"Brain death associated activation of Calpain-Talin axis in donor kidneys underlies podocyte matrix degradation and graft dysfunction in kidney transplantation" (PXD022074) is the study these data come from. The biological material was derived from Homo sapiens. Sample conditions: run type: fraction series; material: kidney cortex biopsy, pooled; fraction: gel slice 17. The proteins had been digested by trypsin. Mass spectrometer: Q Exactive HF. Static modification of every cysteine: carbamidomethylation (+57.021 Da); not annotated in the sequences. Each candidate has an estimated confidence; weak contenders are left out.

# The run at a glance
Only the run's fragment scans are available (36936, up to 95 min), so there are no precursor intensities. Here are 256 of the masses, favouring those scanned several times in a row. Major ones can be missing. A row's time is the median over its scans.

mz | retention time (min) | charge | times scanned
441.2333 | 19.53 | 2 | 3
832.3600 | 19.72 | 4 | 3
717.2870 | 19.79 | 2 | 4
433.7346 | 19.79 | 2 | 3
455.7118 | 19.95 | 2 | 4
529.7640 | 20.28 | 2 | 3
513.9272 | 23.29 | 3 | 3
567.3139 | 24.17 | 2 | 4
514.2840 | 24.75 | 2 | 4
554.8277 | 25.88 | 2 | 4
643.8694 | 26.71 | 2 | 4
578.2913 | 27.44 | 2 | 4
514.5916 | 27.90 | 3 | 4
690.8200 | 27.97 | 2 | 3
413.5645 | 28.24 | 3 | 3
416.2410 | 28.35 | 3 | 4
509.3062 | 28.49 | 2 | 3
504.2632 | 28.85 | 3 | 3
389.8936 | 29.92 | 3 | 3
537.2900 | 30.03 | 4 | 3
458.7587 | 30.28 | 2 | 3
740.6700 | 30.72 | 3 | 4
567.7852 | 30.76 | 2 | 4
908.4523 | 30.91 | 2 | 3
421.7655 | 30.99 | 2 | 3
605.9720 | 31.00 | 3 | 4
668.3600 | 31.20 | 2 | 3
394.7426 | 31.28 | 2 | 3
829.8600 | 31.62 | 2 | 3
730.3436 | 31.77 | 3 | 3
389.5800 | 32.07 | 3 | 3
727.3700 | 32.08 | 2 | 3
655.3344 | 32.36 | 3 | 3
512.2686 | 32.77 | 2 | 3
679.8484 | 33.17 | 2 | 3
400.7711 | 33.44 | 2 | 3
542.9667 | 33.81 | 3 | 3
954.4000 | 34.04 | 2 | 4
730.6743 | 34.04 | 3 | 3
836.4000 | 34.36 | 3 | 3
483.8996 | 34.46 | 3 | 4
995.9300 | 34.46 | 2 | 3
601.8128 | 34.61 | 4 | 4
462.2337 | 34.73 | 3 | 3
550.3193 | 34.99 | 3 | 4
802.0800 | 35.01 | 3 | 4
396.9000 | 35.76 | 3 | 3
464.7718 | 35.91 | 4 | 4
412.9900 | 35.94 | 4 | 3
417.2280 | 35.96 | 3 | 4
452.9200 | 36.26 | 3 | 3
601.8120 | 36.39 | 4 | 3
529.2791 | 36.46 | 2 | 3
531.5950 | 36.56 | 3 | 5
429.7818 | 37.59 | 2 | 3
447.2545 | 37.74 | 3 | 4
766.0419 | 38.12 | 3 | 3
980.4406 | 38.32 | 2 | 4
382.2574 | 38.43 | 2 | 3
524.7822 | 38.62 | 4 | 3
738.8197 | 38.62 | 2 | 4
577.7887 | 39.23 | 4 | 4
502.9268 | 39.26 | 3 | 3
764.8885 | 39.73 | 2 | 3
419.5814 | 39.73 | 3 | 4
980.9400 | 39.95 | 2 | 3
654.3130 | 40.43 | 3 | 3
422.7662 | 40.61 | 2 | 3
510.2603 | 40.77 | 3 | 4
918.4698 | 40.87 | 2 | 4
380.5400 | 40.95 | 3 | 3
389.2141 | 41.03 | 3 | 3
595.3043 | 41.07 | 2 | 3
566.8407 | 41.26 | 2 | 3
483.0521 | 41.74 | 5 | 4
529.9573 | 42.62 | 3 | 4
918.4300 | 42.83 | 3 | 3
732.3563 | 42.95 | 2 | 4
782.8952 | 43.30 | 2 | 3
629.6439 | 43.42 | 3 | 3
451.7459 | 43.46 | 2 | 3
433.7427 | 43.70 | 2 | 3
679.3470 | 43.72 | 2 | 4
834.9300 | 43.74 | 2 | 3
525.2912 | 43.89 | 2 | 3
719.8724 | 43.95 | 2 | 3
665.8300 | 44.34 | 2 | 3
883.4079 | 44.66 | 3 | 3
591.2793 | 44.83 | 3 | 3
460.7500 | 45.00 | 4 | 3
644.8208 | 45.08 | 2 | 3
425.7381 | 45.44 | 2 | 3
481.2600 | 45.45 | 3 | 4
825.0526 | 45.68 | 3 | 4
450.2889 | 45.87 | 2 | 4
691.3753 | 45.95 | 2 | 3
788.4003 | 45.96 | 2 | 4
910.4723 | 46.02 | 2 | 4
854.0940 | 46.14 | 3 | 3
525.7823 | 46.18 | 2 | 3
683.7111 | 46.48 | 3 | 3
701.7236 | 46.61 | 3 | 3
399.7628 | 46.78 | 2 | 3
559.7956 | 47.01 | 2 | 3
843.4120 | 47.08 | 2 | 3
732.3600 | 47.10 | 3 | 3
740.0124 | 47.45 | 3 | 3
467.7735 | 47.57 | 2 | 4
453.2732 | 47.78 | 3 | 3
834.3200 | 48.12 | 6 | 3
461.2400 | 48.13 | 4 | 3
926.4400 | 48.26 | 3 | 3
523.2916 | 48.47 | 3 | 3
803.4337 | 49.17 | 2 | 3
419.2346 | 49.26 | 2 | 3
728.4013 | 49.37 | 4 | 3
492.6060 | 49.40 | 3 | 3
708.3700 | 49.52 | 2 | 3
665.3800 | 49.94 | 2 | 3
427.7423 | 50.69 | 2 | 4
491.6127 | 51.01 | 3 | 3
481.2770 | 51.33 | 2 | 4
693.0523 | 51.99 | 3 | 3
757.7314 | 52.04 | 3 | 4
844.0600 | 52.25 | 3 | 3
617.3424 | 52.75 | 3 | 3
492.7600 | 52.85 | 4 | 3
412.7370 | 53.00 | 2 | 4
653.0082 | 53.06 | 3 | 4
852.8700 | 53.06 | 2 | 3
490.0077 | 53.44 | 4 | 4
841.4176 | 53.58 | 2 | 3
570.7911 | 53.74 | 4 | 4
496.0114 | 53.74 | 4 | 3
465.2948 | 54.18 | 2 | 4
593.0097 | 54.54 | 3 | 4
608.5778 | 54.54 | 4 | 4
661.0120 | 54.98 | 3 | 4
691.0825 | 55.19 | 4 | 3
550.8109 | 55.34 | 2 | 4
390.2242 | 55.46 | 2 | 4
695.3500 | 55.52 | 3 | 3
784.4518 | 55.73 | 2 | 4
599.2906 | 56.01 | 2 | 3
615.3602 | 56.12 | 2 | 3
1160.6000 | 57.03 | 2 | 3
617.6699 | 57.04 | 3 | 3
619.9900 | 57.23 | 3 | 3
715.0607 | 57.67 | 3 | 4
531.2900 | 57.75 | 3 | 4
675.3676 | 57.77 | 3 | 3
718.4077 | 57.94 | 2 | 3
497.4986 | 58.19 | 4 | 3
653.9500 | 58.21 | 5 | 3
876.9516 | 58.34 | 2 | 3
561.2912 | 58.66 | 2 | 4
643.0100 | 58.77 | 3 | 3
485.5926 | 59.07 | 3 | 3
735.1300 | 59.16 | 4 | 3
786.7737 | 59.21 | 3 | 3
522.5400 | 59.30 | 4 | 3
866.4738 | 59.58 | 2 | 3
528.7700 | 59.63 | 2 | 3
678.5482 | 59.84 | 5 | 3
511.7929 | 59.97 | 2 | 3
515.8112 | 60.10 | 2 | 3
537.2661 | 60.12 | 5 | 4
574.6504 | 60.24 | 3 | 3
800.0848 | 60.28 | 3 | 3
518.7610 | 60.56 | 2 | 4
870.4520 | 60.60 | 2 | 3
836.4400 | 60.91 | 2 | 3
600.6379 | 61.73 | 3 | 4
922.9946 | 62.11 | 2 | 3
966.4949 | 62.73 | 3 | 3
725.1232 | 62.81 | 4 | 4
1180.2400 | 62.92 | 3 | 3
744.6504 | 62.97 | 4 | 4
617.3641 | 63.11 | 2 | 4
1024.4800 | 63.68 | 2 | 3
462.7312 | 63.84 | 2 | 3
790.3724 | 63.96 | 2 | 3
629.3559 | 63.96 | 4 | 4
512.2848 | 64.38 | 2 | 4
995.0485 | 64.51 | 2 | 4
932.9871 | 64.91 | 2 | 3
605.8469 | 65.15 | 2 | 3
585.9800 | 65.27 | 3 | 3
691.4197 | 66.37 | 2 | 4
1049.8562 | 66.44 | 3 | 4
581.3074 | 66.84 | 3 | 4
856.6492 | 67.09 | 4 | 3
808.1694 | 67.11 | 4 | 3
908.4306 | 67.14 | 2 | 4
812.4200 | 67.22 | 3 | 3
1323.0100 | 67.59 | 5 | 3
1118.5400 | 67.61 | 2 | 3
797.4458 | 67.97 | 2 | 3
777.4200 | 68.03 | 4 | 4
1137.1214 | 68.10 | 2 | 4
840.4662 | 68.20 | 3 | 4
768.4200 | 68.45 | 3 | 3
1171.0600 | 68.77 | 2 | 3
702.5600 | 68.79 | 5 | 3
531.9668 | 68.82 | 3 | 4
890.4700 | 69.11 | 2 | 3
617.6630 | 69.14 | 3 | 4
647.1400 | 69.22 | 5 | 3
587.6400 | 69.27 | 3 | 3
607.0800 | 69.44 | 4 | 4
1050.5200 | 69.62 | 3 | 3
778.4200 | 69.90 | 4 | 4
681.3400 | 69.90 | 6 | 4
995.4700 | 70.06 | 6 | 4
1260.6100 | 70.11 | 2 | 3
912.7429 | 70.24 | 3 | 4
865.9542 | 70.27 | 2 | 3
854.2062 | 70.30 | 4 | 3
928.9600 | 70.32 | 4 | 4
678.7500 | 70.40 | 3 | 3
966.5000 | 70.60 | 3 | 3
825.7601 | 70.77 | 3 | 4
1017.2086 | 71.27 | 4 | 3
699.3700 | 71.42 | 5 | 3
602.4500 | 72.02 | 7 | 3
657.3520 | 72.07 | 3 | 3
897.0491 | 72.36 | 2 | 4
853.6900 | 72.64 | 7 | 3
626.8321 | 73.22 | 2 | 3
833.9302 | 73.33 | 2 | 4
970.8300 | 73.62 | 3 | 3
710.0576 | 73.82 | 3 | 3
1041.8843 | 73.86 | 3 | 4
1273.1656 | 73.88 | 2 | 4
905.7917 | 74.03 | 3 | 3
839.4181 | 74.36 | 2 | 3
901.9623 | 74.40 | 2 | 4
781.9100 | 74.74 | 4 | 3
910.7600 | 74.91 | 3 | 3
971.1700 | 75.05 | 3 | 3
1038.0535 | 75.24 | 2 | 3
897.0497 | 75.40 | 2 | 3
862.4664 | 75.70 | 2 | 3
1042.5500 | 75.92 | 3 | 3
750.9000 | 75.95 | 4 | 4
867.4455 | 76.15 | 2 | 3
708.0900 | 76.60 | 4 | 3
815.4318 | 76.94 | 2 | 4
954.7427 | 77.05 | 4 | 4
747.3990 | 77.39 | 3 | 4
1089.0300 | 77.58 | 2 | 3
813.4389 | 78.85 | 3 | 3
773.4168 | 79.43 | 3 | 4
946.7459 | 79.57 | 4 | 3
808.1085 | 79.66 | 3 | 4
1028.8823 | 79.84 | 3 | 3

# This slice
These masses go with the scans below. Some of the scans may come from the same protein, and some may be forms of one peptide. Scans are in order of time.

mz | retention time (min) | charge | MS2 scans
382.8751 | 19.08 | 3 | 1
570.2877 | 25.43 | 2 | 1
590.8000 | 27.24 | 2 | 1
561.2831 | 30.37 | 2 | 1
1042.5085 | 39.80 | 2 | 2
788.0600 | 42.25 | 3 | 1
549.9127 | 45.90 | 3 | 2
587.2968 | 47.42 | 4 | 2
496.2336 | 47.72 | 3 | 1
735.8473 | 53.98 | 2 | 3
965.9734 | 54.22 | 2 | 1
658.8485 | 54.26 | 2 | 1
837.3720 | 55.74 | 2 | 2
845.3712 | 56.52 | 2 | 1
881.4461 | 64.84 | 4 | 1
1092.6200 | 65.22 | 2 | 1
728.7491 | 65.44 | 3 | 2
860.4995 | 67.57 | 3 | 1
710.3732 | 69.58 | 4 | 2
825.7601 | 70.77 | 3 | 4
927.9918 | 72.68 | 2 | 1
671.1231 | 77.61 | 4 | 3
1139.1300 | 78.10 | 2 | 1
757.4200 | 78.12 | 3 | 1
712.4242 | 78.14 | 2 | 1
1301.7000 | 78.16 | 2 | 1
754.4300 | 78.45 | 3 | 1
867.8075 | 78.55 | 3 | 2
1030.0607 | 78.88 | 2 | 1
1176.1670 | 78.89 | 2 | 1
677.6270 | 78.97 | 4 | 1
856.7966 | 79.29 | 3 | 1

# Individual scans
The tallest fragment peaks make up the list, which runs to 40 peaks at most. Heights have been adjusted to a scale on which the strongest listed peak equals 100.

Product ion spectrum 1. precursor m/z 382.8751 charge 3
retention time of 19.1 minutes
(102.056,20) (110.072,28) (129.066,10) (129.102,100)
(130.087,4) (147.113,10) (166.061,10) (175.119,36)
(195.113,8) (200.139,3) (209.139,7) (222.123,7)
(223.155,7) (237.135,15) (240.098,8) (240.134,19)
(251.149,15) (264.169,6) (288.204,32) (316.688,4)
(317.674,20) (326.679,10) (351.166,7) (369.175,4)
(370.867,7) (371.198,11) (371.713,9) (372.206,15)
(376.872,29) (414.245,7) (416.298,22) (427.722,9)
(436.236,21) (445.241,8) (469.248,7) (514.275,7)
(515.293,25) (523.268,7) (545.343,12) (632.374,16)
Ion assignments:
102.056,a1
175.119,y1
200.139,y3-17^2
240.134,b2-18
264.169,y4-18^2
288.204,y2
316.688,y5^2
369.175,b3-18
371.713,y6-18^2
372.206,y6-17^2
376.872,p-18^3
416.298,y3
436.236,y7-18^2
445.241,y7^2
545.343,y4
632.374,y5
Likeliest peptide: EKEQSEKLR (high)
Source protein: Espin (ESPN, B1AK53)

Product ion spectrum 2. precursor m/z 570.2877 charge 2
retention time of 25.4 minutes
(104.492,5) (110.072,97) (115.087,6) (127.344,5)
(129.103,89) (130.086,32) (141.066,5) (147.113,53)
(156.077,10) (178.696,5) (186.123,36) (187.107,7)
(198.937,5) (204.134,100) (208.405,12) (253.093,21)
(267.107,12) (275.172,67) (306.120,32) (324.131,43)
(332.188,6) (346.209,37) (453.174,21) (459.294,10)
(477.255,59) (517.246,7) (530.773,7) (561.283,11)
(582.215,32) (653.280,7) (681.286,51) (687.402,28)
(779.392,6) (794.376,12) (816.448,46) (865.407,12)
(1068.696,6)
Ion assignments:
110.072,imm. H
129.103,y1-18
130.086,y1-17
147.113,y1
186.123,y2-18
187.107,y2-17
204.134,y2
253.093,internal N[+0.9840]H
267.107,internal HE
275.172,y3
306.120,b3-18
324.131,b3
346.209,y4
453.174,b4
459.294,y5
477.255,y9^2
561.283,p-18^2
582.215,b5
681.286,b6
687.402,y7
794.376,b7
816.448,y8
865.407,b8
Likeliest peptide: AN[+0.9840]HEEVLAAGK (high)
Source protein: Purine nucleoside phosphorylase (PNP, P00491)

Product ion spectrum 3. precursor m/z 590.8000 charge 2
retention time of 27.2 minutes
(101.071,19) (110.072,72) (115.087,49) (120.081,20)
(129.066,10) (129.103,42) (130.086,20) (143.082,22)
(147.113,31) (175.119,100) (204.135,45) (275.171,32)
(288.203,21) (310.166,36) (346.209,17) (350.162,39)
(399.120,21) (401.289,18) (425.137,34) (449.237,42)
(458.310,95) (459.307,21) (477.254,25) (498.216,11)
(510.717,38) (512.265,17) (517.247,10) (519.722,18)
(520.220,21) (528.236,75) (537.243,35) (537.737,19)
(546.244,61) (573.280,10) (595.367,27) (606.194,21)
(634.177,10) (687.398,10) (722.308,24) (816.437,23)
Compared with scan 2, this peptide measures about 41.02 Da heavier. The peaks in common include that scan's y1, y2, y3, y4, y7, y8 and y9^2. Shifted by that mass: that scan's b6 to 722.308.
Ion assignments:
110.072,imm. H
129.103,y1-18
130.086,y1-17
147.113,y1
204.135,y2
275.171,y3
346.209,y4
477.254,y9^2
687.398,y7
722.308,b6
816.437,y8
Likeliest peptide: [+42.0106]-ANHEEVLAAGK (medium)
Source protein: Purine nucleoside phosphorylase (PNP, P00491), if the peptide is right

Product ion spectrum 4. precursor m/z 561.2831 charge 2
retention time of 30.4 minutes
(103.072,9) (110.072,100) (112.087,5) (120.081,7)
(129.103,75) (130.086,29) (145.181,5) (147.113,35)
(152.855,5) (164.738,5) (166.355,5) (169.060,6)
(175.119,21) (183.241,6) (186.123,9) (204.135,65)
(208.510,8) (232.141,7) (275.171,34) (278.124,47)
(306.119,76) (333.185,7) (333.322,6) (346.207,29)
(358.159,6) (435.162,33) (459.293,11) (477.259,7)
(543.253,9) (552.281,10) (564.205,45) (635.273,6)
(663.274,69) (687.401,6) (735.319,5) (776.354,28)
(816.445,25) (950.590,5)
Relative to scan 2, the neutral mass is about 18.01 Da lighter. The peaks in common include that scan's y1, y2, y3, y4, y5, y7, y8 and y9^2. Moved by the same mass: that scan's b3 to 306.119, b4 to 435.162, b5 to 564.205, b6 to 663.274, b7 to 776.354.
Ion assignments:
110.072,imm. H
129.103,y1-18
130.086,y1-17
147.113,y1
169.060,b2
186.123,y2-18
204.135,y2
275.171,y3
278.124,a3
306.119,b3
346.207,y4
358.159,internal EEV
435.162,b4
459.293,y5
477.259,y9^2
552.281,p-18^2
564.205,b5
635.273,a6
663.274,b6
687.401,y7
776.354,b7
816.445,y8
Likeliest peptide: AN[-17.0265]HEEVLAAGK (medium)
Source protein: Purine nucleoside phosphorylase (PNP, P00491), if the peptide is right

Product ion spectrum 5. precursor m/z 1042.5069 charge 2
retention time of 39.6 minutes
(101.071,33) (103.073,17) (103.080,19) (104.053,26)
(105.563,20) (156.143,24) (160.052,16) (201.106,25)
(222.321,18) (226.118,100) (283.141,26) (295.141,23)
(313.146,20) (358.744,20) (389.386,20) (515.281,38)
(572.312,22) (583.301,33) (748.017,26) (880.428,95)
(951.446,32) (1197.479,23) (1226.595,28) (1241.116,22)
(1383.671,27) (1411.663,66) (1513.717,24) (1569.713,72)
Ion assignments:
101.071,imm. Q
104.053,imm. M
201.106,a2
226.118,internal PQ
283.141,internal GPQ
515.281,y5
572.312,y6
583.301,b5
880.428,b8
1226.595,b12
1383.671,a14
1411.663,b14
1569.713,b16
Likeliest peptide: MPPRTPAEASSTGQTGPQSAL (fairly high)
Source protein: Small ribosomal subunit protein mS40 (MRPS18B, Q9Y676)

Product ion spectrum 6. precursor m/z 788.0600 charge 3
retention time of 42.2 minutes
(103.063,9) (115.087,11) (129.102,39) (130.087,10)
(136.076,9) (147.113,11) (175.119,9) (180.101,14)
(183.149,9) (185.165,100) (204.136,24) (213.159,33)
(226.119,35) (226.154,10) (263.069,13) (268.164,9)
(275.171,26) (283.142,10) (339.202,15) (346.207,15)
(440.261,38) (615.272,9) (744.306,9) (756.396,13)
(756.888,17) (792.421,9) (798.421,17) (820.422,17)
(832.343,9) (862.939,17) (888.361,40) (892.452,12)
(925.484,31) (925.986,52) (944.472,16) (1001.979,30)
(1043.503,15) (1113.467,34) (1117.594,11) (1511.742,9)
Compared with scan 2, this peptide measures about 1222.60 Da heavier. The peaks in common include scan 2's y1, y2, y3 and y4.
Ion assignments:
129.102,y1-18
130.087,y1-17
136.076,imm. Y
147.113,y1
185.165,a2
204.136,y2
213.159,b2
275.171,y3
346.207,y4
798.421,y15^2
862.939,y16^2
944.472,y17^2
1001.979,y18^2
Likeliest peptide: VIM[+15.9949]DYESLEKANHEEVLAAGK (fairly high)
Source protein: Purine nucleoside phosphorylase (PNP, P00491)

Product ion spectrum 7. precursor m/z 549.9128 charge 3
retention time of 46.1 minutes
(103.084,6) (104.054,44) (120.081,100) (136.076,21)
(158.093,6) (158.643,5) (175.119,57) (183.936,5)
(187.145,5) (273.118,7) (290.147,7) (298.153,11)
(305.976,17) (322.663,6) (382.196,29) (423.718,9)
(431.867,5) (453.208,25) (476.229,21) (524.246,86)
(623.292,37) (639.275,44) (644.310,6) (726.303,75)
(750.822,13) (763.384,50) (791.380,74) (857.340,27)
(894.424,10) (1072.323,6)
Ion assignments:
104.054,imm. M
120.081,imm. F
136.076,imm. Y
158.093,y1-17
175.119,y1
273.118,y2-17
290.147,y2
453.208,y3
476.229,b4
524.246,y4
623.292,b5
639.275,y5
726.303,y6
750.822,y13^2
763.384,a7
791.380,b7
857.340,y7
Likeliest peptide: FGDRFPAMSDAYDR (high)
Source protein: Purine nucleoside phosphorylase (PNP, P00491)

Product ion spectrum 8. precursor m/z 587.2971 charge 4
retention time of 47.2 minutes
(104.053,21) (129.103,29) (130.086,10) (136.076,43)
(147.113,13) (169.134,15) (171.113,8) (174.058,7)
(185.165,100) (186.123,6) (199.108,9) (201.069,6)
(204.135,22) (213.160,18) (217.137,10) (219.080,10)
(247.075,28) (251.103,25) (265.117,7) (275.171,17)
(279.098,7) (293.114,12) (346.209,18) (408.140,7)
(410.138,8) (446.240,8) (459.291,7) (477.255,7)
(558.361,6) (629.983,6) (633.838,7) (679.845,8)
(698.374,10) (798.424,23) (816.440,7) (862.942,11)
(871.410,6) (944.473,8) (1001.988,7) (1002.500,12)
Compared with scan 6, the neutral mass is about 16.00 Da lighter. The peaks in common include scan 6's y1, y2, y3, y4, y15^2, y16^2, y17^2 and y18^2.
Ion assignments:
104.053,imm. M
129.103,y1-18
130.086,y1-17
136.076,imm. Y
147.113,y1
185.165,a2
186.123,y2-18
204.135,y2
213.160,b2
219.080,internal MD-28
247.075,internal MD
251.103,internal DY-28
265.117,internal YE-28
275.171,y3
279.098,internal DY
293.114,internal YE
346.209,y4
408.140,internal DYE
410.138,internal MDY
459.291,y5
477.255,y9^2
558.361,y6
629.983,y17^3
633.838,y12^2
698.374,y13^2
798.424,y15^2
816.440,y8
862.942,y16^2
944.473,y17^2
1001.988,y18^2
Likeliest peptide: VIMDYESLEKANHEEVLAAGK (high)
Source protein: Purine nucleoside phosphorylase (PNP, P00491)

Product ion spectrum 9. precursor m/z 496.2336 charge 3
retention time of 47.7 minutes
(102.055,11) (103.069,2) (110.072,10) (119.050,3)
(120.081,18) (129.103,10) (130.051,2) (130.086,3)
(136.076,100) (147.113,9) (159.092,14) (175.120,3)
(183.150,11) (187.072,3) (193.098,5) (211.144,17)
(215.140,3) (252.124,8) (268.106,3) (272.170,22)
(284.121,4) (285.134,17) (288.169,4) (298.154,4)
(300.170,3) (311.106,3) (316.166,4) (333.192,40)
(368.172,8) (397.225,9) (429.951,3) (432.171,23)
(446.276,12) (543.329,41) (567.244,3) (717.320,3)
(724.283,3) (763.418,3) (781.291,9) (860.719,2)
Ion assignments:
102.055,imm. E
110.072,imm. H
120.081,imm. F
129.103,y1-18
130.086,y1-17
136.076,imm. Y
147.113,y1
159.092,imm. W
183.150,internal PL-28
187.072,internal EG
211.144,internal PL
272.170,y4^2
285.134,b2
300.170,internal LW
311.106,internal M[+15.9949]Y
316.166,y2-17
333.192,y2
368.172,b3-64
397.225,internal PLW
432.171,b3
446.276,y3
543.329,y4
724.283,b5
763.418,y6
781.291,b6
Likeliest peptide: FHM[+15.9949]YEGYPLWK (high)
Source protein: Purine nucleoside phosphorylase (PNP, P00491)

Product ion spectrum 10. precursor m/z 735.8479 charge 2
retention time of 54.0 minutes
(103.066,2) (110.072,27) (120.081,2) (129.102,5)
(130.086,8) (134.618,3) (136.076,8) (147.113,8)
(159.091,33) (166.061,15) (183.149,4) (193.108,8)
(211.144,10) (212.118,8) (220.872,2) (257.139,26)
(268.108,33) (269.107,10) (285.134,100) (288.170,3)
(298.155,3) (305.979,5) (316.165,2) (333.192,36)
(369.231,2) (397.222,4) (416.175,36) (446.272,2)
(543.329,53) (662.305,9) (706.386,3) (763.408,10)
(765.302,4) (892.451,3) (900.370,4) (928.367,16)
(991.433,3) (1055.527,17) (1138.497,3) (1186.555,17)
Relative to scan 9, this peptide measures about 16.00 Da lighter. Recurring here: scan 9's b2, y1, y2, y3, y4 and y6. Moved by the same mass: that scan's b3 to 416.175, b6 to 765.302.
Ion assignments:
110.072,imm. H
120.081,imm. F
129.102,y1-18
130.086,y1-17
136.076,imm. Y
147.113,y1
159.091,imm. W
183.149,internal PL-28
211.144,internal PL
257.139,a2
269.107,internal HM
285.134,b2
316.165,y2-17
333.192,y2
397.222,internal PLW
416.175,b3
446.272,y3
543.329,y4
662.305,y10^2
706.386,y5
763.408,y6
765.302,b6
892.451,y7
900.370,a7
928.367,b7
1055.527,y8
1138.497,b9
1186.555,y9
Likeliest peptide: FHMYEGYPLWK (high)
Source protein: Purine nucleoside phosphorylase (PNP, P00491)

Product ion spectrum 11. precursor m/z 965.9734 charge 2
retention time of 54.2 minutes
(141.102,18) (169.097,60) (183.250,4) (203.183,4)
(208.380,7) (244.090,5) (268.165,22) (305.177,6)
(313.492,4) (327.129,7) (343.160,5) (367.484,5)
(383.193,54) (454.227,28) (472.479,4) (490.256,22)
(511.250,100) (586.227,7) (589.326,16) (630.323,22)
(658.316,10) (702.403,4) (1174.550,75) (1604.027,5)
Ion assignments:
141.102,a2
169.097,b2
244.090,internal DAG
268.165,b3
305.177,y3
327.129,internal PND
343.160,internal VDAG
383.193,b4
454.227,b5
490.256,y5
511.250,b6
586.227,internal PNDMQ
589.326,y6
630.323,a7
658.316,b7
1174.550,y11
Likeliest peptide: [+26.0157]-AAVDAGFVPNDMQVGQTGK (fairly high)
Source protein: Electron transfer flavoprotein subunit alpha, mitochondrial (ETFA, P13804)

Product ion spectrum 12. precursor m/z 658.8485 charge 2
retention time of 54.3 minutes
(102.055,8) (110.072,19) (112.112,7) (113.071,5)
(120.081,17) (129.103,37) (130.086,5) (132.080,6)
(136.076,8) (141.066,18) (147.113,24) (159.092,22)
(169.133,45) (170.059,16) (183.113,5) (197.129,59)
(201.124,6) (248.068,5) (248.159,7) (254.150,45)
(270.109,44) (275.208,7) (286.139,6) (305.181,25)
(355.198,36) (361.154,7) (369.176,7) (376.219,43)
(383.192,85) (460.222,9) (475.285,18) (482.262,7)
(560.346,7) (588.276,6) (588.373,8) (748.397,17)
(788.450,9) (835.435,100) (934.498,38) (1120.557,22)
Ion assignments:
102.055,imm. E
112.112,a1
129.103,y1-18
130.086,y1-17
147.113,y1
169.133,a2
197.129,b2
248.068,internal SC
248.159,y2
254.150,b3
286.139,internal GEV
305.181,y3
355.198,a4
361.154,internal SCL
376.219,y4
383.192,b4
460.222,internal VSCL
475.285,y5
482.262,b5
588.373,y6
748.397,y7
835.435,y8
934.498,y9
1120.557,y11
Likeliest peptide: [+26.0157]-LGGEVSCLVAGTK (fairly high)
Source protein: Electron transfer flavoprotein subunit alpha, mitochondrial (ETFA, P13804)

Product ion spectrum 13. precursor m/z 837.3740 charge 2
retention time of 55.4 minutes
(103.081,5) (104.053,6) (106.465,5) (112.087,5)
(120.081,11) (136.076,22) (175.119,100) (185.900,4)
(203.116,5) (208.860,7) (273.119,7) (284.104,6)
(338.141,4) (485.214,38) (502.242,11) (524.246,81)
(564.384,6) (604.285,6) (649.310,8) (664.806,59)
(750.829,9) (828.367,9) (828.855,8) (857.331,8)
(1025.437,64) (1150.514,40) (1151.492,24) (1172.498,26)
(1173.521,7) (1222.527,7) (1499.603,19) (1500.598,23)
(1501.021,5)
Against scan 7, this peptide measures about 26.02 Da heavier. Recurring here: that scan's y1, y4 and y13^2. Moved by the same mass: scan 7's b4 to 502.242, b5 to 649.310.
Ion assignments:
104.053,imm. M
112.087,imm. R-17
120.081,imm. F
136.076,imm. Y
175.119,y1
203.116,a2
273.119,y2-17
485.214,b4-17
502.242,b4
524.246,y4
649.310,b5
664.806,y11^2
750.829,y13^2
828.367,p-18^2
828.855,p-17^2
1025.437,y9
1150.514,b10
1172.498,y10
Likeliest peptide: [+26.0157]-FGDRFPAMSDAYDR (fairly high)
Source protein: Purine nucleoside phosphorylase (PNP, P00491)

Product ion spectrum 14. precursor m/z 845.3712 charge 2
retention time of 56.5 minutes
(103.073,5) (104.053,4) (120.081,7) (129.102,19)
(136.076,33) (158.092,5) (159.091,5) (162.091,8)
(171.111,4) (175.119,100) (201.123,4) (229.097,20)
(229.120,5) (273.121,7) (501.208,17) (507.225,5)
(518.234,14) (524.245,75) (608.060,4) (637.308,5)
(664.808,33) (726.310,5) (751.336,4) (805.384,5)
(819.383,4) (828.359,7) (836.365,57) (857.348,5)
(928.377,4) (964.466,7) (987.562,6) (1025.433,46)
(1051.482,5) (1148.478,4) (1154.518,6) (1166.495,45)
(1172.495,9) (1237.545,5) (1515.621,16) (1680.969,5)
Compared with scan 7, this peptide measures about 42.01 Da heavier. The peaks in common include scan 7's y1, y4, y6 and y7. Shifted by that mass: that scan's b4 to 518.234.
Ion assignments:
104.053,imm. M
120.081,imm. F
136.076,imm. Y
158.092,y1-17
162.091,a1
175.119,y1
229.097,b2-18
273.121,y2-17
501.208,b4-17
507.225,y4-17
518.234,b4
524.245,y4
664.808,y11^2
726.310,y6
836.365,p-18^2
857.348,y7
928.377,y8
1025.433,y9
1051.482,b9
1148.478,b10-18
1166.495,b10
1172.495,y10
1237.545,b11
1515.621,b13
Likeliest peptide: [+42.0106]-FGDRFPAMSDAYDR (fairly high)
Source protein: Purine nucleoside phosphorylase (PNP, P00491)

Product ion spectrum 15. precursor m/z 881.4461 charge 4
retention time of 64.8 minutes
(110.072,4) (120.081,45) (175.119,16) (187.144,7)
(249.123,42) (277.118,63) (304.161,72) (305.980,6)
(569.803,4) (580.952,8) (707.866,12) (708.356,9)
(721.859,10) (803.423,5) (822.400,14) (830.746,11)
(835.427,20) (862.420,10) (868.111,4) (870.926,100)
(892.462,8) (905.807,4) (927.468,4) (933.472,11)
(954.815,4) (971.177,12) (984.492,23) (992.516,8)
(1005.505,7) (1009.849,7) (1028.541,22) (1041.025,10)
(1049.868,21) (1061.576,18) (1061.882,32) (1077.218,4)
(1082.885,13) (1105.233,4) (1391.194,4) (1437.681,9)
Ion assignments:
110.072,imm. H
120.081,imm. F
175.119,y1
249.123,a2
277.118,b2
304.161,y2
580.952,y16^3
721.859,b12^2
822.400,y15^2
835.427,b14^2
862.420,y16-17^2
868.111,y23^3
870.926,y16^2
905.807,y24^3
927.468,y17^2
954.815,y25^3
984.492,y18^2
992.516,y26^3
1041.025,y19^2
1049.868,y28^3
1082.885,y29^3
Likeliest peptide: FEVGDIM[+15.9949]LIRDHINLPGFSGQNPLRGPNDER (fairly high)
Source protein: Purine nucleoside phosphorylase (PNP, P00491)

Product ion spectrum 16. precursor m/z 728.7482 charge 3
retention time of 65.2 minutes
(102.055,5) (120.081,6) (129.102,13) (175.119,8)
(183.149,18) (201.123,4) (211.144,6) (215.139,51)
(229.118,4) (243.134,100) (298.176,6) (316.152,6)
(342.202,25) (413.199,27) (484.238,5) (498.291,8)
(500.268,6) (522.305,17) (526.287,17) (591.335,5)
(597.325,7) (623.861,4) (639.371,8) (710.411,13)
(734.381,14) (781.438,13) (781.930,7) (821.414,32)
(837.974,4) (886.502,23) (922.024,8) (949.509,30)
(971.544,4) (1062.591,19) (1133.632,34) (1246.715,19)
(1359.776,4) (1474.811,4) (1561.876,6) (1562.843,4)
Ion assignments:
102.055,imm. E
120.081,imm. F
175.119,y1
183.149,internal PI-28
201.123,internal IS
211.144,internal PI
215.139,a2
229.118,internal EV
243.134,b2
298.176,internal PIS
316.152,internal ISD
342.202,b3
522.305,y4
526.287,internal PISDI
623.861,y11^2
639.371,internal PISDII
710.411,b7
734.381,y6
781.438,y14^2
821.414,y7
837.974,y15^2
886.502,y16^2
922.024,y17^2
949.509,y8
971.544,y18^2
1062.591,y9
1133.632,y10
1246.715,y11
1474.811,y13
1561.876,y14
Likeliest peptide: LEVAPISDIIAIKSPDTFVR (high)
Source protein: Electron transfer flavoprotein subunit alpha, mitochondrial (ETFA, P13804)

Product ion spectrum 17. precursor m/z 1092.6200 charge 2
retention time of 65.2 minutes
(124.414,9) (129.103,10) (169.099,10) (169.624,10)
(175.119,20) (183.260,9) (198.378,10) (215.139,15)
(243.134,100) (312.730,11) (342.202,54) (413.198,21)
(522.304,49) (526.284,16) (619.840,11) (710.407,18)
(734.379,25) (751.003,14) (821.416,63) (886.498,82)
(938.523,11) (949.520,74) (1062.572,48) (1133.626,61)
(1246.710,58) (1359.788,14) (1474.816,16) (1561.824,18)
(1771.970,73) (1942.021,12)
Same neutral mass as scan 16, in a different charge state and at about the same time. Shared peaks include scan 16's y4, y6, y7, y8, y10, y11, y13 and y16^2.
Ion assignments:
175.119,y1
215.139,a2
243.134,b2
342.202,b3
522.304,y4
526.284,internal PISDI
710.407,b7
734.379,y6
821.416,y7
886.498,y16^2
938.523,b9
949.520,y8
1133.626,y10
1246.710,y11
1359.788,y12
1474.816,y13
1771.970,y16
Likeliest peptide: LEVAPISDIIAIKSPDTFVR (high)
Source protein: Electron transfer flavoprotein subunit alpha, mitochondrial (ETFA, P13804)

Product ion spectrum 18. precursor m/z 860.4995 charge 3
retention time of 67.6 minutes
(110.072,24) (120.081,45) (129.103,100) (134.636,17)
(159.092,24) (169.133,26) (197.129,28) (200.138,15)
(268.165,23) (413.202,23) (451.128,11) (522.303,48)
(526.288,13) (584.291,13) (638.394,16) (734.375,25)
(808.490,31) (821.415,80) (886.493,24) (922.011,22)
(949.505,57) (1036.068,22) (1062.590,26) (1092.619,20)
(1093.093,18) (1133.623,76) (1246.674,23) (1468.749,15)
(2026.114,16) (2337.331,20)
Relative to scan 17, this peptide measures about 395.25 Da heavier. Recurring here: scan 17's y4, y6, y7, y8, y10 and y16^2. Shifted by that mass: that scan's b2 to 638.394 (b6 here).
Ion assignments:
120.081,imm. F
169.133,a2
197.129,b2
200.138,internal AK
268.165,b3
413.202,internal PISD
522.303,y4
526.288,internal PISDI
638.394,b6
734.375,y6
808.490,b8
821.415,y7
886.493,y16^2
922.011,y17^2
949.505,y8
1036.068,y19^2
1062.590,y9
1092.619,y20^2
1133.623,y10
Likeliest peptide: [+26.0157]-VAAKLEVAPISDIIAIKSPDTFVR (fairly high)
Source protein: Electron transfer flavoprotein subunit alpha, mitochondrial (ETFA, P13804)

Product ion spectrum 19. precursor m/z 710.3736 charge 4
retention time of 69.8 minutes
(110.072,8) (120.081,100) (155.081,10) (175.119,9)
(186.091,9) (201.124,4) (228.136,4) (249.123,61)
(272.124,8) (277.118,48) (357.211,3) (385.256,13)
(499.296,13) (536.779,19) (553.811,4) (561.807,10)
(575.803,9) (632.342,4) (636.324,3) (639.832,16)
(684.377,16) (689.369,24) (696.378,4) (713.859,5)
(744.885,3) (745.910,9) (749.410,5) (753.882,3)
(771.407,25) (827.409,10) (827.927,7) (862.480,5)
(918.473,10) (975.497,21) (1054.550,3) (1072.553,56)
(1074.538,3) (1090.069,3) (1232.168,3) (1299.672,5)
Ion assignments:
110.072,imm. H
120.081,imm. F
155.081,internal PG
175.119,y1
228.136,internal IN
249.123,a2
272.124,internal VGD
277.118,b2
385.256,y3
499.296,y4
536.779,y10^2
636.324,b11-18^2
684.377,y6
713.859,b12^2
771.407,y7
827.409,b14^2
918.473,y8
975.497,y9
1054.550,y10-18
1072.553,y10
1299.672,y12
Likeliest peptide: FEVGDIMLIRDHINLPGFSGQNPLR (high)
Source protein: Purine nucleoside phosphorylase (PNP, P00491)

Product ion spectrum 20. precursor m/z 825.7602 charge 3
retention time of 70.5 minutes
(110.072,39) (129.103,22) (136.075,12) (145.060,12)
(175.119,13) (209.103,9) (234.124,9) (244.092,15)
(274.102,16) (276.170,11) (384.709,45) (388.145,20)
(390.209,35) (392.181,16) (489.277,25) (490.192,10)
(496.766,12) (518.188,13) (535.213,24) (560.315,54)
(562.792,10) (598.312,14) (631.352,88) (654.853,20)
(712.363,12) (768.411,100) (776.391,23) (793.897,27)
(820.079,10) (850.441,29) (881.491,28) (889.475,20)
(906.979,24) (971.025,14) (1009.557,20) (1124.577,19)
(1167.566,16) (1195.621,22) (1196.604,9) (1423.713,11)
Ion assignments:
110.072,imm. H
136.075,imm. Y
145.060,b2
175.119,y1
209.103,internal HA
244.092,internal EN
274.102,b3
276.170,internal FK
384.709,y8^2
388.145,b4
390.209,y4
392.181,internal LYD
489.277,y5
496.766,y10-17^2
518.188,b5-17
535.213,b5
560.315,y6
562.792,y11^2
598.312,y12^2
631.352,y7
654.853,y13^2
712.363,y14^2
768.411,y8
776.391,b7
793.897,y15^2
820.079,p-17^3
850.441,y16^2
881.491,y9
889.475,b8
906.979,y17^2
971.025,y18^2
1009.557,y10
1124.577,y11
1167.566,b10
1195.621,y12
1423.713,y14
Likeliest peptide: SGENFKLLYDLADQLHAAVGASR (high)
Source protein: Electron transfer flavoprotein subunit alpha, mitochondrial (ETFA, P13804)

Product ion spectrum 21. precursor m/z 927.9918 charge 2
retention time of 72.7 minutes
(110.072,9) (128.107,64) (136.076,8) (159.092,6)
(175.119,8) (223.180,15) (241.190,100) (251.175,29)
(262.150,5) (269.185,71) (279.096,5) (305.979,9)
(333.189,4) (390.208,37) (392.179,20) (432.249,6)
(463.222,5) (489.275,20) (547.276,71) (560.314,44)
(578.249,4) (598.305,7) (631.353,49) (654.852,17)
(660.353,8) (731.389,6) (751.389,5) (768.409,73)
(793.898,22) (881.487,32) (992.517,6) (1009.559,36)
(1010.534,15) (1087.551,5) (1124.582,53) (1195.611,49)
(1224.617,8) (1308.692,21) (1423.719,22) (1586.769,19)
Against scan 20, this peptide measures about 620.29 Da lighter. Recurring here: that scan's y9, y10, y11, y12, y12^2, y13^2, y14 and y15^2. Moved by the same mass: scan 20's b8 to 269.185 (b2 here), b10 to 547.276 (b4 here).
Ion assignments:
110.072,imm. H
128.107,a1
136.076,imm. Y
175.119,y1
241.190,a2
251.175,b2-18
262.150,y2
269.185,b2
279.096,internal YD
333.189,y3
390.208,y4
392.179,internal LYD
432.249,b3
489.275,y5
547.276,b4
560.314,y6
598.305,y12^2
631.353,y7
654.852,y13^2
660.353,b5
731.389,b6
751.389,y8-17
768.409,y8
793.898,y15^2
881.487,y9
992.517,y10-17
1009.559,y10
1087.551,b9
1124.582,y11
1195.611,y12
1224.617,b10
1308.692,y13
1423.719,y14
1586.769,y15
Likeliest peptide: [+42.0106]-LLYDLADQLHAAVGASR (medium)
Source protein: Electron transfer flavoprotein subunit alpha, mitochondrial (ETFA, P13804), if the peptide is right

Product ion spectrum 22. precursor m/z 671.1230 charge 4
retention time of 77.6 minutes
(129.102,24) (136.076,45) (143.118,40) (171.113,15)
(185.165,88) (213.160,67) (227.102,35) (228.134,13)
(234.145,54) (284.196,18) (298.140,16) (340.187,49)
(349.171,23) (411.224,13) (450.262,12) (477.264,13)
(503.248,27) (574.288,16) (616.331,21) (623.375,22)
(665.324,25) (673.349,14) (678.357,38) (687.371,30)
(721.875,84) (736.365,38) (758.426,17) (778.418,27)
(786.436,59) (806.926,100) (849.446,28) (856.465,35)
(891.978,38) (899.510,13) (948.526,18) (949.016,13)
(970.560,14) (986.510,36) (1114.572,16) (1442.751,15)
Ion assignments:
129.102,y1-18
136.076,imm. Y
143.118,internal VA-28
171.113,internal VA
185.165,a2
213.160,b2
227.102,internal PE
228.134,internal AVG
234.145,y2
284.196,b3
298.140,internal APE
340.187,internal PEL
349.171,y3
411.224,internal APEL
477.264,y4
503.248,internal PELY
616.331,internal PELYI
623.375,b6
665.324,y6
678.357,y13^2
687.371,internal PELYIA
721.875,y14^2
736.365,y7
778.418,y15^2
786.436,b7
806.926,y16^2
849.446,y8
856.465,y17^2
891.978,y18^2
899.510,b8
948.526,y19^2
970.560,b9
986.510,y9
1114.572,y10
1442.751,y14
Likeliest peptide: IVAPELYIAVGISGAIQHLAGMKDSK (high)
Source protein: Electron transfer flavoprotein subunit alpha, mitochondrial (ETFA, P13804)

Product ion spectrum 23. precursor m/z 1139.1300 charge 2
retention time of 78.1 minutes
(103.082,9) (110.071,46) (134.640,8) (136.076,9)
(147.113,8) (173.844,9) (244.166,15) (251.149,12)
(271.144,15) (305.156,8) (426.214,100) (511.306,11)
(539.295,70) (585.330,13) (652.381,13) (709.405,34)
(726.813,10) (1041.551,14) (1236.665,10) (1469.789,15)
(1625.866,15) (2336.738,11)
Ion assignments:
110.071,imm. H
147.113,y1
244.166,y2
251.149,internal HL
271.144,b2-18
426.214,b3
539.295,b4
585.330,y6
652.381,b5
709.405,b6
1041.551,y11
1469.789,y15
1625.866,y17
Likeliest peptide: [+42.0106]-VFHLLGVDTLVVTNAAGGLNPK (low)
Source protein: Purine nucleoside phosphorylase (PNP, P00491), if the peptide is right

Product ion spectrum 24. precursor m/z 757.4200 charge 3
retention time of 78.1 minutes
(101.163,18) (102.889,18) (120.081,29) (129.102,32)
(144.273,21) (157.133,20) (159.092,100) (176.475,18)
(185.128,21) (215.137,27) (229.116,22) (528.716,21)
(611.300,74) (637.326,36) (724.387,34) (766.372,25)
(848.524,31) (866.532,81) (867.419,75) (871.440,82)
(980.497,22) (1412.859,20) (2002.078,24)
Ion assignments: nothing assigned
Likeliest peptide: unknown

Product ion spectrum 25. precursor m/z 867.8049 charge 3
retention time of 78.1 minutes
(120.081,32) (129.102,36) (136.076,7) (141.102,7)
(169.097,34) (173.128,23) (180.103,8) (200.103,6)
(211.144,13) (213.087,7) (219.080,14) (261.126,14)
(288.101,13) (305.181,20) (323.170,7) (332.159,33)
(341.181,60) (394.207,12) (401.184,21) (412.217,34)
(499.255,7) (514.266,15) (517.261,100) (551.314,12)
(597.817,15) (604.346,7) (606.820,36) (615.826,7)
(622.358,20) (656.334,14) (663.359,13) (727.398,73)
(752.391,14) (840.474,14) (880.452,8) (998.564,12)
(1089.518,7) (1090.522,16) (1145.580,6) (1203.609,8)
Ion assignments:
120.081,imm. F
200.103,b2
211.144,internal IP
213.087,internal PD
219.080,internal M[+15.9949]A
261.126,internal LM[+15.9949]
305.181,y3
341.181,internal PDK
412.217,internal PDKA
499.255,y5-18
514.266,b9-17^2
517.261,y5
551.314,internal PLPDK
606.820,b11-18^2
615.826,b11^2
622.358,b6-18
663.359,b12-18^2
727.398,y7
752.391,b7-17
840.474,y8
880.452,b8-17
998.564,y10
1145.580,y11
Likeliest peptide: QAAQKLEQFVSILM[+15.9949]ASIPLPDKAS (fairly high)
Source protein: Purine nucleoside phosphorylase (PNP, P00491)

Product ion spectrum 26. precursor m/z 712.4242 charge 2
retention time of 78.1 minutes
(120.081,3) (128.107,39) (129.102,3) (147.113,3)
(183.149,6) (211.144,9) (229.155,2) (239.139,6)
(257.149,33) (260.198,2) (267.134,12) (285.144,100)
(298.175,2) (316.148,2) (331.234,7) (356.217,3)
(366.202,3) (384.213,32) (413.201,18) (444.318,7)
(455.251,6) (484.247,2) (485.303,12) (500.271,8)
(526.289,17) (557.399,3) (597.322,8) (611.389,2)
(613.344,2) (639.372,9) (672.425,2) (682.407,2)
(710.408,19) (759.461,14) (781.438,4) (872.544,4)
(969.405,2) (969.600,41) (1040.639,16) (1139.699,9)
Ion assignments:
128.107,a1
129.102,y1-18
147.113,y1
183.149,internal PI-28
211.144,internal PI
257.149,a2
260.198,y2
267.134,b2-18
285.144,b2
298.175,internal PIS
316.148,internal ISD
331.234,y3
356.217,a3
366.202,b3-18
384.213,b3
413.201,internal PISD
444.318,y4
455.251,b4
485.303,y9^2
526.289,internal PISDI
557.399,y5
639.372,internal PISDII
672.425,y6
759.461,y7
872.544,y8
969.600,y9
1040.639,y10
1139.699,y11
Likeliest peptide: [+42.0106]-LEVAPISDIIAIK (medium)
Source protein: Electron transfer flavoprotein subunit alpha, mitochondrial (ETFA, P13804), if the peptide is right

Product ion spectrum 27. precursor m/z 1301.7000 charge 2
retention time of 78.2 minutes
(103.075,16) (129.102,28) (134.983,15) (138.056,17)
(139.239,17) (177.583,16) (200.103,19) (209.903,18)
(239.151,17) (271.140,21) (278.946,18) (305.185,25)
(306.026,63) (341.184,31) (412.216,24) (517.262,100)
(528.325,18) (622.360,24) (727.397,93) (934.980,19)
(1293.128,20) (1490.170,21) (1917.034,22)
Ion assignments:
200.103,b2
271.140,b3
305.185,y3
341.184,internal PDK
517.262,y5
622.360,b6-18
727.397,y7
Likeliest peptide: QAAQKLEQFVSILM[+15.9949]ASIPLPDKAS via the M+1 peak (low)
Source protein: Purine nucleoside phosphorylase (PNP, P00491), if the peptide is right

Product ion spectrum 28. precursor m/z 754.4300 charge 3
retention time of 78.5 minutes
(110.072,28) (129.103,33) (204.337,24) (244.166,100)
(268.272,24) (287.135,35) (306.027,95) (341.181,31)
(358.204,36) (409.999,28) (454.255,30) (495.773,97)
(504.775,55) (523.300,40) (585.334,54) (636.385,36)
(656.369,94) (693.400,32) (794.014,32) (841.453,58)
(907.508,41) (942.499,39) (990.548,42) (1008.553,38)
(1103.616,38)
Ion assignments:
110.072,imm. H
129.103,y1-18
244.166,y2
287.135,internal TNA
341.181,y3-17
358.204,y3
454.255,b8^2
495.773,b9-18^2
504.775,b9^2
523.300,b4
585.334,y6
636.385,b5
656.369,y7
693.400,b6
841.453,y9
907.508,b8
942.499,y10
990.548,b9-18
1008.553,b9
1103.616,b10-18
Likeliest peptide: [+26.0157]-VFHLLGVDTLVVTNAAGGLNPK (medium)
Source protein: Purine nucleoside phosphorylase (PNP, P00491), if the peptide is right

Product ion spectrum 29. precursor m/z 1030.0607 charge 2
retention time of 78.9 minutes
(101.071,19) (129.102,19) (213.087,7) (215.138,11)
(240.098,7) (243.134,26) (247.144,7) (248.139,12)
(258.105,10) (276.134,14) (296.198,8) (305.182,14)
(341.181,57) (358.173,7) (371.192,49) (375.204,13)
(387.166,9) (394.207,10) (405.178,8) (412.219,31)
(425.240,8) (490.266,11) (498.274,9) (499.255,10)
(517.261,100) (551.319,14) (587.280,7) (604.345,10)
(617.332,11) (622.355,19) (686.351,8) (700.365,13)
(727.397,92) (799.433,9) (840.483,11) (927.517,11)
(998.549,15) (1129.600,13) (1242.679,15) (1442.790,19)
Compared with scan 25, this peptide measures about 542.29 Da lighter. Recurring here: that scan's y3, y5, y7, y8 and y10.
Ion assignments:
101.071,imm. Q
213.087,internal PD
215.138,a2
243.134,b2
247.144,internal FV
248.139,internal QF-28
276.134,internal QF
305.182,y3
341.181,internal PDK
371.192,b3
375.204,internal QFV
387.166,internal EQF-18
405.178,internal EQF
412.219,internal PDKA
499.255,y5-18
517.261,y5
551.319,internal PLPDK
617.332,b5
622.355,internal PLPDKA
686.351,b6-18
727.397,y7
799.433,b7-18
840.483,y8
927.517,y9
998.549,y10
1129.600,y11
1242.679,y12
1442.790,y14
Likeliest peptide: LEQFVSILMASIPLPDKAS (high)
Source protein: Purine nucleoside phosphorylase (PNP, P00491)

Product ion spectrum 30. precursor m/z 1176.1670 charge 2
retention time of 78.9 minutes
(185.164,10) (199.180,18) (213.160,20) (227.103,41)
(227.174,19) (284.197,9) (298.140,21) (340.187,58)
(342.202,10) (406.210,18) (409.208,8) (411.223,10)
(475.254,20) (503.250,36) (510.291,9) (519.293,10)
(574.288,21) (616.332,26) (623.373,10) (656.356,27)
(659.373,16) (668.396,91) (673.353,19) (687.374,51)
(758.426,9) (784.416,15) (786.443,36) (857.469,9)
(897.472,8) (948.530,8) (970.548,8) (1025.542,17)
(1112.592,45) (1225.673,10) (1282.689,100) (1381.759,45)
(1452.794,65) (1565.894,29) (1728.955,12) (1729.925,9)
Compared with scan 22, this peptide measures about 330.14 Da lighter. Shared peaks include that scan's b2, b3, b6, b7 and b9. Shifted by that mass: that scan's y8 to 519.293 (y5 here), y9 to 656.356 (y6 here), y10 to 784.416 (y7 here), y14 to 1112.592 (y11 here).
Ion assignments:
185.164,a2
213.160,b2
227.103,internal PE
284.197,b3
298.140,internal APE
340.187,internal PEL
406.210,y4
411.223,internal APEL
503.250,internal PELY
510.291,b5
519.293,y5
616.332,internal PELYI
623.373,b6
656.356,y6
687.374,internal PELYIA
784.416,y7
786.443,b7
970.548,b9
1025.542,y10
1112.592,y11
1225.673,y12
1282.689,y13
1381.759,y14
1452.794,y15
1565.894,y16
1728.955,y17
Likeliest peptide: IVAPELYIAVGISGAIQHLAGMK (high)
Source protein: Electron transfer flavoprotein subunit alpha, mitochondrial (ETFA, P13804)

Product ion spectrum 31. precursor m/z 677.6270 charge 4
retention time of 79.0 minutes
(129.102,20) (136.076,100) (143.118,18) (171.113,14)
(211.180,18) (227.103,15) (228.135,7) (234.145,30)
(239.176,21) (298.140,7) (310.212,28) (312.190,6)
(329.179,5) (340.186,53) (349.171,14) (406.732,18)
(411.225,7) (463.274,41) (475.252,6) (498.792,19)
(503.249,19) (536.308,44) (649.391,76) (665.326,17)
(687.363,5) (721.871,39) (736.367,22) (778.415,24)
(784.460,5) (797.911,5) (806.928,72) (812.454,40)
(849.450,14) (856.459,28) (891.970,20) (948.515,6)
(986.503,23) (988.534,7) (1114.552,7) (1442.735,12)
Relative to scan 22, this peptide measures about 26.02 Da heavier. Recurring here: scan 22's y10, y14, y14^2, y15^2, y16^2, y17^2, y18^2 and y19^2. Shifted by that mass: that scan's b2 to 239.176, b3 to 310.212, b6 to 649.391, b7 to 812.454.
Ion assignments:
129.102,y1-18
136.076,imm. Y
143.118,internal VA-28
171.113,internal VA
211.180,a2
227.103,internal PE
228.135,internal AVG
234.145,y2
239.176,b2
298.140,internal APE
310.212,b3
329.179,internal ISGA
340.186,internal PEL
349.171,y3
411.225,internal APEL
503.249,internal PELY
536.308,b5
649.391,b6
665.326,y6
721.871,y14^2
736.367,y7
778.415,y15^2
784.460,a7
797.911,y16-18^2
806.928,y16^2
812.454,b7
849.450,y8
856.459,y17^2
891.970,y18^2
948.515,y19^2
986.503,y9
1114.552,y10
1442.735,y14
Likeliest peptide: [+26.0157]-IVAPELYIAVGISGAIQHLAGMKDSK (fairly high)
Source protein: Electron transfer flavoprotein subunit alpha, mitochondrial (ETFA, P13804)

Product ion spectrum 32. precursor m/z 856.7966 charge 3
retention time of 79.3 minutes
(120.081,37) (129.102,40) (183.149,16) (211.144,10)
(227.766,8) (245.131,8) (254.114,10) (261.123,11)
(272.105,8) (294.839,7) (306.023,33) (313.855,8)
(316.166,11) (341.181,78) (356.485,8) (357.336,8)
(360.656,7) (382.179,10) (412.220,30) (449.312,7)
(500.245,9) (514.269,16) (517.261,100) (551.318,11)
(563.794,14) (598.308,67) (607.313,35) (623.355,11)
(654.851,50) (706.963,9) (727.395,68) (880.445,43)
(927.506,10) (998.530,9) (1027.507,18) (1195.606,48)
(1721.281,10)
Compared with scan 29, this peptide measures about 509.26 Da heavier. Recurring here: that scan's y5, y7 and y9. Shifted by that mass: scan 29's b3 to 880.445 (b8 here).
Ion assignments:
120.081,imm. F
183.149,internal IP-28
211.144,internal IP
245.131,internal LM
254.114,b3
316.166,internal LMA
341.181,internal PDK
382.179,b4
412.220,internal PDKA
500.245,y5-17
514.269,b9^2
517.261,y5
551.318,internal PLPDK
563.794,b10^2
598.308,b11-18^2
607.313,b11^2
623.355,b6
654.851,b12-18^2
727.395,y7
880.445,b8
927.506,y9
1027.507,b9
1195.606,b11-18
Likeliest peptide: [-17.0265]-QAAQKLEQFVSILMASIPLPDKAS (fairly high)
Source protein: Purine nucleoside phosphorylase (PNP, P00491)

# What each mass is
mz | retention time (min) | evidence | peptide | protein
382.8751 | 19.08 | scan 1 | EKEQSEKLR | ESPN
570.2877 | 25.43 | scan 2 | AN[+0.9840]HEEVLAAGK | PNP
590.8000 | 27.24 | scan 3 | [+42.0106]-ANHEEVLAAGK (uncertain) | PNP, if the peptide is right
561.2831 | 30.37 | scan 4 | AN[-17.0265]HEEVLAAGK (uncertain) | PNP, if the peptide is right
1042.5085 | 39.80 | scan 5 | MPPRTPAEASSTGQTGPQSAL | MRPS18B
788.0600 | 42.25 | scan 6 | VIM[+15.9949]DYESLEKANHEEVLAAGK | PNP
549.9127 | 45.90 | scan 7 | FGDRFPAMSDAYDR | PNP
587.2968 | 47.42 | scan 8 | VIMDYESLEKANHEEVLAAGK | PNP
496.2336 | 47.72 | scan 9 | FHM[+15.9949]YEGYPLWK | PNP
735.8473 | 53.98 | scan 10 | FHMYEGYPLWK | PNP
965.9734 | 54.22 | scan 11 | [+26.0157]-AAVDAGFVPNDMQVGQTGK | ETFA
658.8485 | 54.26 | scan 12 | [+26.0157]-LGGEVSCLVAGTK | ETFA
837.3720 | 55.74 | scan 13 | [+26.0157]-FGDRFPAMSDAYDR | PNP
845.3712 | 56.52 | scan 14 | [+42.0106]-FGDRFPAMSDAYDR | PNP
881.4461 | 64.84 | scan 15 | FEVGDIM[+15.9949]LIRDHINLPGFSGQNPLRGPNDER | PNP
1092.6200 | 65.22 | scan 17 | LEVAPISDIIAIKSPDTFVR | ETFA
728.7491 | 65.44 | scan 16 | LEVAPISDIIAIKSPDTFVR | ETFA
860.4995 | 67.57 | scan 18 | [+26.0157]-VAAKLEVAPISDIIAIKSPDTFVR | ETFA
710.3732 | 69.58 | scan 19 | FEVGDIMLIRDHINLPGFSGQNPLR | PNP
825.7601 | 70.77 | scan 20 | SGENFKLLYDLADQLHAAVGASR | ETFA
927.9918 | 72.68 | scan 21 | [+42.0106]-LLYDLADQLHAAVGASR (uncertain) | ETFA, if the peptide is right
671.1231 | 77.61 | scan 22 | IVAPELYIAVGISGAIQHLAGMKDSK | ETFA
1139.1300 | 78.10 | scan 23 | [+42.0106]-VFHLLGVDTLVVTNAAGGLNPK (only a guess) | PNP, if the peptide is right
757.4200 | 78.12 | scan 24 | unassigned | -
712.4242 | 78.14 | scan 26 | [+42.0106]-LEVAPISDIIAIK (uncertain) | ETFA, if the peptide is right
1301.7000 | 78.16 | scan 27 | QAAQKLEQFVSILM[+15.9949]ASIPLPDKAS via the M+1 peak (uncertain) | PNP, if the peptide is right
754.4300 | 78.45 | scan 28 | [+26.0157]-VFHLLGVDTLVVTNAAGGLNPK (uncertain) | PNP, if the peptide is right
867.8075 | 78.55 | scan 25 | QAAQKLEQFVSILM[+15.9949]ASIPLPDKAS | PNP
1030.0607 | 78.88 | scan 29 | LEQFVSILMASIPLPDKAS | PNP
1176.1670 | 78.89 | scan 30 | IVAPELYIAVGISGAIQHLAGMK | ETFA
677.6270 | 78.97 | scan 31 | [+26.0157]-IVAPELYIAVGISGAIQHLAGMKDSK | ETFA
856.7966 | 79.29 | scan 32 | [-17.0265]-QAAQKLEQFVSILMASIPLPDKAS | PNP

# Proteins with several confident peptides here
- Scans 2, 6, 7, 8, 9, 10, 13, 14, 15, 19, 25, 29 and 32: 8 peptides of Purine nucleoside phosphorylase (PNP, P00491). These scans cover residues 85-95, 124-168 and 245-289 of its 289 residues. Scans 3, 4, 23, 27 and 28 may belong here too.
- Scans 11, 12, 16, 17, 18, 20, 22, 30 and 31: 7 peptides of Electron transfer flavoprotein subunit alpha, mitochondrial (ETFA, P13804). These scans cover residues 47-59, 123-146 and 227-294 of its 333 residues. Scans 21 and 26 may belong here too.